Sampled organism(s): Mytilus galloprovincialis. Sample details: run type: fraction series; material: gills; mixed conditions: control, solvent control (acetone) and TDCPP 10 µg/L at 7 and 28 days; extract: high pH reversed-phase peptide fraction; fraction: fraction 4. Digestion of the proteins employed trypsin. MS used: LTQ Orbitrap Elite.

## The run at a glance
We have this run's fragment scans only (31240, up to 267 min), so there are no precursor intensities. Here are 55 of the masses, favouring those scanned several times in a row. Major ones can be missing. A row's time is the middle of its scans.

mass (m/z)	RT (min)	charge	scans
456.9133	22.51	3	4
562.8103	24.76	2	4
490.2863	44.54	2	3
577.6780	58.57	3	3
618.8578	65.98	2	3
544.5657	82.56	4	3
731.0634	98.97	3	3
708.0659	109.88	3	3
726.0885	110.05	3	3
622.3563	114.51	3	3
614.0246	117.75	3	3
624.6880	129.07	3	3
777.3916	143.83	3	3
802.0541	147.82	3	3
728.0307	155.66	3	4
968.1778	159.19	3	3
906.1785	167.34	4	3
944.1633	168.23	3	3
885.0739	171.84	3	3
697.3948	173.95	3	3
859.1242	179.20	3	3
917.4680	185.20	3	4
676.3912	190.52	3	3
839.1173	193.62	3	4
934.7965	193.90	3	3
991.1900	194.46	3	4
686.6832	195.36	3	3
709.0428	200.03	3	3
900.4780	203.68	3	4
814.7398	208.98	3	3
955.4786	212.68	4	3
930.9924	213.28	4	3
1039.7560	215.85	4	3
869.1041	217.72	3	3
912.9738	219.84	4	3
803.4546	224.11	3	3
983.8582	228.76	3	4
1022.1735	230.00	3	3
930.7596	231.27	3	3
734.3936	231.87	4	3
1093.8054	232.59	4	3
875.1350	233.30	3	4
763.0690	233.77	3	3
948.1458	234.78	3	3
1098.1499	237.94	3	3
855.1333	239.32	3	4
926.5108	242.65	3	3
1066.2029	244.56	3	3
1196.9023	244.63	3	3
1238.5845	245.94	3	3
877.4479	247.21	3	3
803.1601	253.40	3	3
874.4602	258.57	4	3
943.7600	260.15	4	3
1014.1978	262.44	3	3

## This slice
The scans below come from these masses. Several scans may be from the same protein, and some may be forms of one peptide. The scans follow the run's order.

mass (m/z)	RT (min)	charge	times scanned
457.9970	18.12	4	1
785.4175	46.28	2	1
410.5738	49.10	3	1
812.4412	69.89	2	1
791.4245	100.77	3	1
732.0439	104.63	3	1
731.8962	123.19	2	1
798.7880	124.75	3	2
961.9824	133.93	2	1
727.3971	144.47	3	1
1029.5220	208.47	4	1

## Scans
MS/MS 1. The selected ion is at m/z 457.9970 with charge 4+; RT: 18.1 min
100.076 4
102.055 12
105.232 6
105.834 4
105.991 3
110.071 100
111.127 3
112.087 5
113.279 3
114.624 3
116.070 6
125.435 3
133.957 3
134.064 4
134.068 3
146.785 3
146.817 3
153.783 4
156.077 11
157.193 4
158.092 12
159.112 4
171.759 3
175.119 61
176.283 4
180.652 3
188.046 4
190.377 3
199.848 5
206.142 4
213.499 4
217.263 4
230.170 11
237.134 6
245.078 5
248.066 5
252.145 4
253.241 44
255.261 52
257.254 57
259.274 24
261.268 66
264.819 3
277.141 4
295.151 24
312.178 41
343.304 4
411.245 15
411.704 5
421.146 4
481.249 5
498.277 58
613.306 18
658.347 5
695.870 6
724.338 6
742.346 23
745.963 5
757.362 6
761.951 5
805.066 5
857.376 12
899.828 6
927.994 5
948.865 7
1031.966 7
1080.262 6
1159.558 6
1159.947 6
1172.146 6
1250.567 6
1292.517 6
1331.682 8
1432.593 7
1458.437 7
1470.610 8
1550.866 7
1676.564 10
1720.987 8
Proposed peptides:
- (tmt)-K(tmt)RNDDEDSVHR - 0.99
From: Large ribosomal subunit protein eL31 (MGAL_10B053997, A0A8B6G8H6)
Peak annotations:
| m/z | ion |
|---|---|
| 175.119 | y1 |
| 312.178 | y2 |
| 411.245 | y3 |
| 498.277 | y4 |
| 613.306 | y5 |
| 742.346 | y6 |
| 857.376 | y7 |
| 1331.682 | b7 |
| 158.092 | y1-NH3 |
| 295.151 | y2-NH3 |
| 481.249 | y4-NH3 |
| 724.338 | y6-H2O |
| 237.134 | int. VH |
| 245.078 | int. DE |
| 102.055 | immonium E |
| 110.071 | immonium H |
| 112.087 | immonium R-NH3 |
| 230.170 | tag ion |

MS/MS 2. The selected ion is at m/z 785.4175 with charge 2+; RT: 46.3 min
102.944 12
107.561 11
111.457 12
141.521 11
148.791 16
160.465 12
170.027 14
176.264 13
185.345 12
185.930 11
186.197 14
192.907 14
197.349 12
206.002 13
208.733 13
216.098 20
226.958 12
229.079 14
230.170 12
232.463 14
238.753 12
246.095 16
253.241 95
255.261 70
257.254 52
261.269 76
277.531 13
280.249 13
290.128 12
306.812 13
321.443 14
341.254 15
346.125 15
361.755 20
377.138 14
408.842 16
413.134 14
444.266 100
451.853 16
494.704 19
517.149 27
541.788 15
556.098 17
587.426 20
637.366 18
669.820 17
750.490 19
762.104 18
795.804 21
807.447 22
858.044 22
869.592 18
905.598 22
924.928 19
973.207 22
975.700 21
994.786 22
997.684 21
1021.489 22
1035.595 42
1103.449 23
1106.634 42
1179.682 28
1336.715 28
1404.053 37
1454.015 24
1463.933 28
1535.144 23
Proposed peptides: no peptide assigned

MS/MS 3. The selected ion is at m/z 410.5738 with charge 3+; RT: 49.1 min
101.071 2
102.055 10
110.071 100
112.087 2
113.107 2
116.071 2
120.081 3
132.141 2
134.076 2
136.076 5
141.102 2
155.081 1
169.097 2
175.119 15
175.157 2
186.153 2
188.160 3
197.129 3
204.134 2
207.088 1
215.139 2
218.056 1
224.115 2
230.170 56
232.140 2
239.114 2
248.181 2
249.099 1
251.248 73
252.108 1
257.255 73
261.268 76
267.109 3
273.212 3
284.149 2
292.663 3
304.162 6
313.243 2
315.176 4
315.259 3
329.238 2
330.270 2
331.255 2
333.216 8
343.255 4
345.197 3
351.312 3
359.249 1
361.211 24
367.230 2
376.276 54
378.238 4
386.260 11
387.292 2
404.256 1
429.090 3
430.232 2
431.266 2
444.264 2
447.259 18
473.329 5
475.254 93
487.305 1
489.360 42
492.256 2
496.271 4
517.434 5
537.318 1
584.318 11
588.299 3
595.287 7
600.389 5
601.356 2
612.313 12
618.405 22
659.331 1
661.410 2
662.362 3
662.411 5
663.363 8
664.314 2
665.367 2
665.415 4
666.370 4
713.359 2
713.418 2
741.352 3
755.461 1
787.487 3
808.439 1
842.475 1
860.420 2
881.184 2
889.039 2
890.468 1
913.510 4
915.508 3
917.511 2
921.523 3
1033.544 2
Proposed peptides:
- (tmt)-MGGHELK(tmt) - 0.65
- (tmt)-MGHGELK(tmt) - 0.05
The order of two neighbouring residues is in doubt.
Peak annotations, assuming the first:
| m/z | ion |
|---|---|
| 376.276 | y1 |
| 489.360 | y2 |
| 618.405 | y3 |
| 755.461 | y4 |
| 378.238 | y4 2+ |
| 361.211 | b1 |
| 475.254 | b3 |
| 612.313 | b4 |
| 741.352 | b5 |
| 359.249 | y1-NH3 |
| 600.389 | y3-H2O |
| 333.216 | a1 |
| 447.259 | a3 |
| 584.318 | a4 |
| 713.359 | a5 |
| 239.114 | int. HE-CO |
| 249.099 | int. HE-H2O |
| 252.108 | int. GGH |
| 267.109 | int. HE |
| 102.055 | immonium E |
| 110.071 | immonium H |
| 230.170 | tag ion |

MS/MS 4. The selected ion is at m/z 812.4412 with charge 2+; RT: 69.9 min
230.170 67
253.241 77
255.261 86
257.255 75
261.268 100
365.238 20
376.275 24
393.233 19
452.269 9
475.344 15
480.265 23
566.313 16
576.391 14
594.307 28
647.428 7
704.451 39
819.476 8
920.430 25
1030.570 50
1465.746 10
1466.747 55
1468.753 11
Proposed peptides:
- (tmt)-YSNPNDGATVK(tmt) - 0.99
From: peptidylprolyl isomerase (MGAL_10B081789, A0A8B6G566)
Peak annotations:
| m/z | ion |
|---|---|
| 376.275 | y1 |
| 475.344 | y2 |
| 576.391 | y3 |
| 647.428 | y4 |
| 704.451 | y5 |
| 819.476 | y6 |
| 1030.570 | y8 |
| 393.233 | b1 |
| 480.265 | b2 |
| 594.307 | b3 |
| 920.430 | b6 |
| 365.238 | a1 |
| 452.269 | a2 |
| 566.313 | a3 |
| 230.170 | tag ion |

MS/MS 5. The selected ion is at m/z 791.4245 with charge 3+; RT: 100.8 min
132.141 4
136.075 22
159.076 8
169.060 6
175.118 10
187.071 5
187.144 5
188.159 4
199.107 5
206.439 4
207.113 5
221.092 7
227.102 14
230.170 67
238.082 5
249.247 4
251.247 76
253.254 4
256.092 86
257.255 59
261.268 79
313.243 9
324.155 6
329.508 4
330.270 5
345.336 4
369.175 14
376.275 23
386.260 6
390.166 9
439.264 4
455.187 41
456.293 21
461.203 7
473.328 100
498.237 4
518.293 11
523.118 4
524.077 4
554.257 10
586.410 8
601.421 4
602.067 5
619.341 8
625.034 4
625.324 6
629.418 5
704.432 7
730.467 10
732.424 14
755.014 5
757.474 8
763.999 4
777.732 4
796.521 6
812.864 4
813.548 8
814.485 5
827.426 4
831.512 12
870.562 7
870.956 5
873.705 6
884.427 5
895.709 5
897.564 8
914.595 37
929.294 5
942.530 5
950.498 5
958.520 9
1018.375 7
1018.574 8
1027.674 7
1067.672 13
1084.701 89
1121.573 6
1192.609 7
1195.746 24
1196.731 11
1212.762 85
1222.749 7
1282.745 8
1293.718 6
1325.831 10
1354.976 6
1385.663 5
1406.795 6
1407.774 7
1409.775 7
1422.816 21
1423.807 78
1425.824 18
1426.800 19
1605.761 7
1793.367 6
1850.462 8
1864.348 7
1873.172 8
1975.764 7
Proposed peptides:
- LTC(cam)K(tmt)PEYAYGETGSLPK(tmt) - 0.98
From: peptidylprolyl isomerase (MGAL_10B081789, A0A8B6G566)
Peak annotations:
| m/z | ion |
|---|---|
| 376.275 | y1 |
| 473.328 | y2 |
| 586.410 | y3 |
| 730.467 | y5 |
| 831.512 | y6 |
| 732.424 | b4 |
| 958.520 | b6 |
| 1121.573 | b7 |
| 1192.609 | b8 |
| 456.293 | y2-NH3 |
| 814.485 | y6-NH3 |
| 942.530 | y7-H2O |
| 187.144 | a2 |
| 704.432 | a4 |
| 136.075 | immonium Y |
| 230.170 | tag ion |

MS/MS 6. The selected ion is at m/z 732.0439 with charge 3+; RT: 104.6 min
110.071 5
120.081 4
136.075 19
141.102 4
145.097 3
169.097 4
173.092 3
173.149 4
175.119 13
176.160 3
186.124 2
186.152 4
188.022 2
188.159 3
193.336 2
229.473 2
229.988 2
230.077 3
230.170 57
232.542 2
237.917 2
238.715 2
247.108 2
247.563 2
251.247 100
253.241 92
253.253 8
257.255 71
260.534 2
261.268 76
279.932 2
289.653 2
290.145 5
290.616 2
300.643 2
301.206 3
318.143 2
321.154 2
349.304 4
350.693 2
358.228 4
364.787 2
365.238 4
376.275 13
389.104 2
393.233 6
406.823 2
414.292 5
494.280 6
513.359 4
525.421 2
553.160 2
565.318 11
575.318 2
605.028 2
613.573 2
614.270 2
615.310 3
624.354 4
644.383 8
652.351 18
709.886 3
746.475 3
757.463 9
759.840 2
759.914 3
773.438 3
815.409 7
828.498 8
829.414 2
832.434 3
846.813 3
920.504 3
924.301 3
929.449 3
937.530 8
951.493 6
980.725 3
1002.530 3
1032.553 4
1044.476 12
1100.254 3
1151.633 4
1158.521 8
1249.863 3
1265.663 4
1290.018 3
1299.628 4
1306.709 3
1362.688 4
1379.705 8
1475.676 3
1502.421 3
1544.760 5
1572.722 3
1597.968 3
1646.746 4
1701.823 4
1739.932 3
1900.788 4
Proposed peptides:
- (tmt)-YTASYNDNVFEK(tmt)ER - 0.99
From: peptidylprolyl isomerase (MGAL_10B081789, A0A8B6G566)
Peak annotations:
| m/z | ion |
|---|---|
| 175.119 | y1 |
| 937.530 | y5 |
| 1265.663 | y8 |
| 1379.705 | y9 |
| 393.233 | b1 |
| 494.280 | b2 |
| 565.318 | b3 |
| 652.351 | b4 |
| 815.409 | b5 |
| 929.449 | b6 |
| 1044.476 | b7 |
| 1158.521 | b8 |
| 644.383 | y3-NH3 |
| 773.438 | y4-NH3 |
| 920.504 | y5-NH3 |
| 1362.688 | y9-NH3 |
| 365.238 | a1 |
| 624.354 | a4 |
| 120.081 | immonium F |
| 136.075 | immonium Y |
| 230.170 | tag ion |

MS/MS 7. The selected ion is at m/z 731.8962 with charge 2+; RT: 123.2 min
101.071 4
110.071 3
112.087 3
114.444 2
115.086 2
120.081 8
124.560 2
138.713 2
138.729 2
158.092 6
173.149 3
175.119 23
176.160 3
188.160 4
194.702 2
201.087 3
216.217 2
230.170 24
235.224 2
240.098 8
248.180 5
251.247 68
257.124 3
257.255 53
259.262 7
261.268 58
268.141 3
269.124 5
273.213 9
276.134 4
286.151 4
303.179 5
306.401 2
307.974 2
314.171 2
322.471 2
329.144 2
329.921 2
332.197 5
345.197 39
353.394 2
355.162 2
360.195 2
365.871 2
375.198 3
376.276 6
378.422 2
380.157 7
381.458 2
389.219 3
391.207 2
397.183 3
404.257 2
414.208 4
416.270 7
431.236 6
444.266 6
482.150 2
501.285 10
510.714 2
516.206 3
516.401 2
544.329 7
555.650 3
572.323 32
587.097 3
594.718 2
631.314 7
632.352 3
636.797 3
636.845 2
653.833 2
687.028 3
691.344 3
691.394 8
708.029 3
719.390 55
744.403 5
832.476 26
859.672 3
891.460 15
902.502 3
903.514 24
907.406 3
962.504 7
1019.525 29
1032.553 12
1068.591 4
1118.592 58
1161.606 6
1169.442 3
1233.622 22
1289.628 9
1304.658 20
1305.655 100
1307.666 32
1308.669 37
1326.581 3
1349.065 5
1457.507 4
Proposed peptides:
- (tmt)-DVGAFLAEQQR - 0.99
From: 26S proteasome non-ATPase regulatory subunit 13 (MGAL_10B048711, A0A8B6FUG8)
Peak annotations:
| m/z | ion |
|---|---|
| 175.119 | y1 |
| 303.179 | y2 |
| 431.236 | y3 |
| 631.314 | y5 |
| 744.403 | y6 |
| 891.460 | y7 |
| 962.504 | y8 |
| 1019.525 | y9 |
| 1118.592 | y10 |
| 345.197 | b1 |
| 444.266 | b2 |
| 501.285 | b3 |
| 572.323 | b4 |
| 719.390 | b5 |
| 832.476 | b6 |
| 903.514 | b7 |
| 1032.553 | b8 |
| 158.092 | y1-NH3 |
| 286.151 | y2-NH3 |
| 414.208 | y3-NH3 |
| 416.270 | a2 |
| 544.329 | a4 |
| 691.394 | a5 |
| 276.134 | int. GAF |
| 314.171 | int. LAE |
| 329.144 | int. AEQ |
| 332.197 | int. AFL |
| 389.219 | int. GAFL |
| 101.071 | immonium Q |
| 112.087 | immonium R-NH3 |
| 120.081 | immonium F |
| 230.170 | tag ion |

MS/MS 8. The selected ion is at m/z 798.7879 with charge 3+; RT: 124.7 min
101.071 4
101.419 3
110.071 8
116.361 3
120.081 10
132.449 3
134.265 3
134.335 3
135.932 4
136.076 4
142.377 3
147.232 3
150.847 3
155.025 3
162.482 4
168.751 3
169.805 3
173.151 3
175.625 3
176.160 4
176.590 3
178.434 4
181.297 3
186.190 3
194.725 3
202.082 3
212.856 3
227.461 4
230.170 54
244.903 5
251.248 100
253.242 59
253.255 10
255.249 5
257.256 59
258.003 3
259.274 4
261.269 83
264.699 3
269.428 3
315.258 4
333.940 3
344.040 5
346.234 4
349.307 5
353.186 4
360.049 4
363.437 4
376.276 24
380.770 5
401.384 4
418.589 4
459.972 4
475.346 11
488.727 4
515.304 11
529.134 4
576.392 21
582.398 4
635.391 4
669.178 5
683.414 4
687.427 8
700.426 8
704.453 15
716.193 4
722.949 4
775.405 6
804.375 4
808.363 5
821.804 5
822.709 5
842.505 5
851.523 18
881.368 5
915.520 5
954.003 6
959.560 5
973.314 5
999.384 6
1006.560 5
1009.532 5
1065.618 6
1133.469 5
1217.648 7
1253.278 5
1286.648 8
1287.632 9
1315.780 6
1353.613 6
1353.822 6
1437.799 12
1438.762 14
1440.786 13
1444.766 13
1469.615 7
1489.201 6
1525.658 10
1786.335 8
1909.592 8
Proposed peptides:
- (tmt)-K(tmt)EQDQEIDVFQTVK(tmt) - 0.90
From: protein-tyrosine-phosphatase (MGAL_10B063525, A0A8B6HSU3)
Peak annotations:
| m/z | ion |
|---|---|
| 376.276 | y1 |
| 475.346 | y2 |
| 576.392 | y3 |
| 704.453 | y4 |
| 851.523 | y5 |
| 1065.618 | y7 |
| 959.560 | b4 |
| 1444.766 | b8 |
| 687.427 | y4-NH3 |
| 101.071 | immonium Q |
| 120.081 | immonium F |
| 230.170 | tag ion |

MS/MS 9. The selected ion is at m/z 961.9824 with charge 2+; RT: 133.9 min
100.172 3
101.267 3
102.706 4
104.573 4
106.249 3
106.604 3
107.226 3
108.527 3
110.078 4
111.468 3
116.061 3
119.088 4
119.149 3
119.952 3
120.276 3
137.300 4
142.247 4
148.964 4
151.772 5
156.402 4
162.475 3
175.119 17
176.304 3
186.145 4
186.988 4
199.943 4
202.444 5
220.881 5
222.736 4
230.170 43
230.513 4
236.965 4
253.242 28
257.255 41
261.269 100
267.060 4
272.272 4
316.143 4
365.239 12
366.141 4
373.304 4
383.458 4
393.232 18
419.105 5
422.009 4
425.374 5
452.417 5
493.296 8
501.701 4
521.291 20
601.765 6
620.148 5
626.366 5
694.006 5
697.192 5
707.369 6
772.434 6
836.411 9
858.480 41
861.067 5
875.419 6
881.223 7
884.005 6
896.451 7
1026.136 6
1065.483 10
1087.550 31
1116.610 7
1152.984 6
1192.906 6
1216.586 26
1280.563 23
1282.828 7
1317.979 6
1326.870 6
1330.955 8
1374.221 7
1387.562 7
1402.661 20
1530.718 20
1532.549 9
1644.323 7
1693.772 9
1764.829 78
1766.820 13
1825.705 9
Proposed peptides:
- (tmt)-YQWEGGDTNIGNALR - 0.99
From: VWFA domain-containing protein (MGAL_10B053114, A0A8B6EJF4)
Peak annotations:
| m/z | ion |
|---|---|
| 175.119 | y1 |
| 858.480 | y8 |
| 1087.550 | y11 |
| 1216.586 | y12 |
| 1402.661 | y13 |
| 1530.718 | y14 |
| 393.232 | b1 |
| 521.291 | b2 |
| 707.369 | b3 |
| 836.411 | b4 |
| 1065.483 | b7 |
| 1280.563 | b9 |
| 626.366 | y6-NH3 |
| 875.419 | b5-H2O |
| 365.239 | a1 |
| 493.296 | a2 |
| 230.170 | tag ion |

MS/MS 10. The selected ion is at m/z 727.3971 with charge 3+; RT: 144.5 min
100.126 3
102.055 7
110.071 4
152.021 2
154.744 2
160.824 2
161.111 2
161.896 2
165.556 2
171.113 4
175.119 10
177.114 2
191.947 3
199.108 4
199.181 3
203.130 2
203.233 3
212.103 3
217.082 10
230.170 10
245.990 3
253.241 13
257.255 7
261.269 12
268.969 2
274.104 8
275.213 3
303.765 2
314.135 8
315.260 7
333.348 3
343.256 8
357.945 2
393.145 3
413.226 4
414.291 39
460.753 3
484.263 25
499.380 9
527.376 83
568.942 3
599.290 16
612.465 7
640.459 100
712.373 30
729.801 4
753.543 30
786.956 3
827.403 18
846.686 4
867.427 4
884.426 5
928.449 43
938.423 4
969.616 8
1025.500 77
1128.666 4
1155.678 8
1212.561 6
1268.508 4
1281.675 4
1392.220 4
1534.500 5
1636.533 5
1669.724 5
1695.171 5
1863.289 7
Proposed peptides:
- (tmt)-IAIIITDGEPTDIDATHR - 0.99
From: VWFA domain-containing protein (MGAL_10B053114, A0A8B6EJF4)
Peak annotations:
| m/z | ion |
|---|---|
| 175.119 | y1 |
| 413.226 | y3 |
| 484.263 | y4 |
| 599.290 | y5 |
| 712.373 | y6 |
| 827.403 | y7 |
| 928.449 | y8 |
| 1025.500 | y9 |
| 343.256 | b1 |
| 414.291 | b2 |
| 527.376 | b3 |
| 640.459 | b4 |
| 753.543 | b5 |
| 969.616 | b7 |
| 1155.678 | b9 |
| 315.260 | a1 |
| 499.380 | a3 |
| 612.465 | a4 |
| 171.113 | int. PT-CO |
| 199.108 | int. PT |
| 217.082 | int. TD |
| 274.104 | int. TDG |
| 314.135 | int. PTD |
| 102.055 | immonium E |
| 110.071 | immonium H |
| 230.170 | tag ion |

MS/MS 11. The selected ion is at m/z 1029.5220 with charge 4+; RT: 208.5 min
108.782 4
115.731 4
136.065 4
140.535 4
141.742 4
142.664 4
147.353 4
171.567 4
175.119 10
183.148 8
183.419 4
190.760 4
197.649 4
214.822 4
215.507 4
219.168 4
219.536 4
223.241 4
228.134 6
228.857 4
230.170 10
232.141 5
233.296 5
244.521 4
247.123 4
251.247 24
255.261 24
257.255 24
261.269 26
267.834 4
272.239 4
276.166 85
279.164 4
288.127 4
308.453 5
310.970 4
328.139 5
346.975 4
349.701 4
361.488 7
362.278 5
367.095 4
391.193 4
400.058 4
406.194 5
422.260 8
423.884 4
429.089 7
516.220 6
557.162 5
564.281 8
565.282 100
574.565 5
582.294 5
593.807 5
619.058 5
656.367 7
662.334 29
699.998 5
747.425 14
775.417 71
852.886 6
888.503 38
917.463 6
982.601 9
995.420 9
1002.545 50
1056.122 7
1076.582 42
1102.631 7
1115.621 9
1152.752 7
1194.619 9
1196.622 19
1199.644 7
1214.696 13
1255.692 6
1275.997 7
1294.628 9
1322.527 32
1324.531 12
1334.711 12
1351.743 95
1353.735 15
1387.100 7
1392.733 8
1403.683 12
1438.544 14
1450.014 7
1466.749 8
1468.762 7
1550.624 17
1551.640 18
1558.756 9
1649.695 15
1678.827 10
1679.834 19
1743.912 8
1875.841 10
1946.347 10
Proposed peptides:
- (tmt)-GYDPLLNLVLDGC(cam)TEYLRDPDDPYK(tmt)LTEDTR - 0.90
From: U6 snRNA-associated Sm-like protein LSm7 (MGAL_10B029769, A0A8B6HPS3)
Peak annotations:
| m/z | ion |
|---|---|
| 175.119 | y1 |
| 276.166 | y2 |
| 391.193 | y3 |
| 1351.743 | y9 |
| 565.282 | b3 |
| 662.334 | b4 |
| 775.417 | b5 |
| 888.503 | b6 |
| 1002.545 | b7 |
| 1115.621 | b8 |
| 1214.696 | b9 |
| 1334.711 | y9-NH3 |
| 422.260 | a2 |
| 747.425 | a5 |
| 228.134 | int. LN |
| 406.194 | int. EYL |
| 230.170 | tag ion |

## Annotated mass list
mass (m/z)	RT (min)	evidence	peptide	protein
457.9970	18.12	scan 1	(tmt)-K(tmt)RNDDEDSVHR	Large ribosomal subunit protein eL31 (A0A8B6G8H6)
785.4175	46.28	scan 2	unknown	-
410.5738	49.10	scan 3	(tmt)-MGGHELK(tmt) (uncertain)	-
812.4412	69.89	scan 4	(tmt)-YSNPNDGATVK(tmt)	peptidylprolyl isomerase (A0A8B6G566)
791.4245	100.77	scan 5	LTC(cam)K(tmt)PEYAYGETGSLPK(tmt)	peptidylprolyl isomerase (A0A8B6G566)
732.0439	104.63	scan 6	(tmt)-YTASYNDNVFEK(tmt)ER	peptidylprolyl isomerase (A0A8B6G566)
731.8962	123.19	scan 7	(tmt)-DVGAFLAEQQR	26S proteasome non-ATPase regulatory subunit 13 (A0A8B6FUG8)
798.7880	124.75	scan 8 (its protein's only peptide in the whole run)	(tmt)-K(tmt)EQDQEIDVFQTVK(tmt)	protein-tyrosine-phosphatase (A0A8B6HSU3) (rests on one peptide)
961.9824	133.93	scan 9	(tmt)-YQWEGGDTNIGNALR	VWFA domain-containing protein (A0A8B6EJF4)
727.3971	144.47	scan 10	(tmt)-IAIIITDGEPTDIDATHR	VWFA domain-containing protein (A0A8B6EJF4)
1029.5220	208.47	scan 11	(tmt)-GYDPLLNLVLDGC(cam)TEYLRDPDDPYK(tmt)LTEDTR	U6 snRNA-associated Sm-like protein LSm7 (A0A8B6HPS3)

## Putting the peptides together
- Scans 4, 5 and 6: 3 peptides of peptidylprolyl isomerase (MGAL_10B081789, A0A8B6G566). These scans cover residues 95-111, 151-161 and 164-177 of its 193 residues.
- Scans 9 and 10: 2 peptides of VWFA domain-containing protein (MGAL_10B053114, A0A8B6EJF4). These scans cover residues 98-112 and 341-358 of its 432 residues.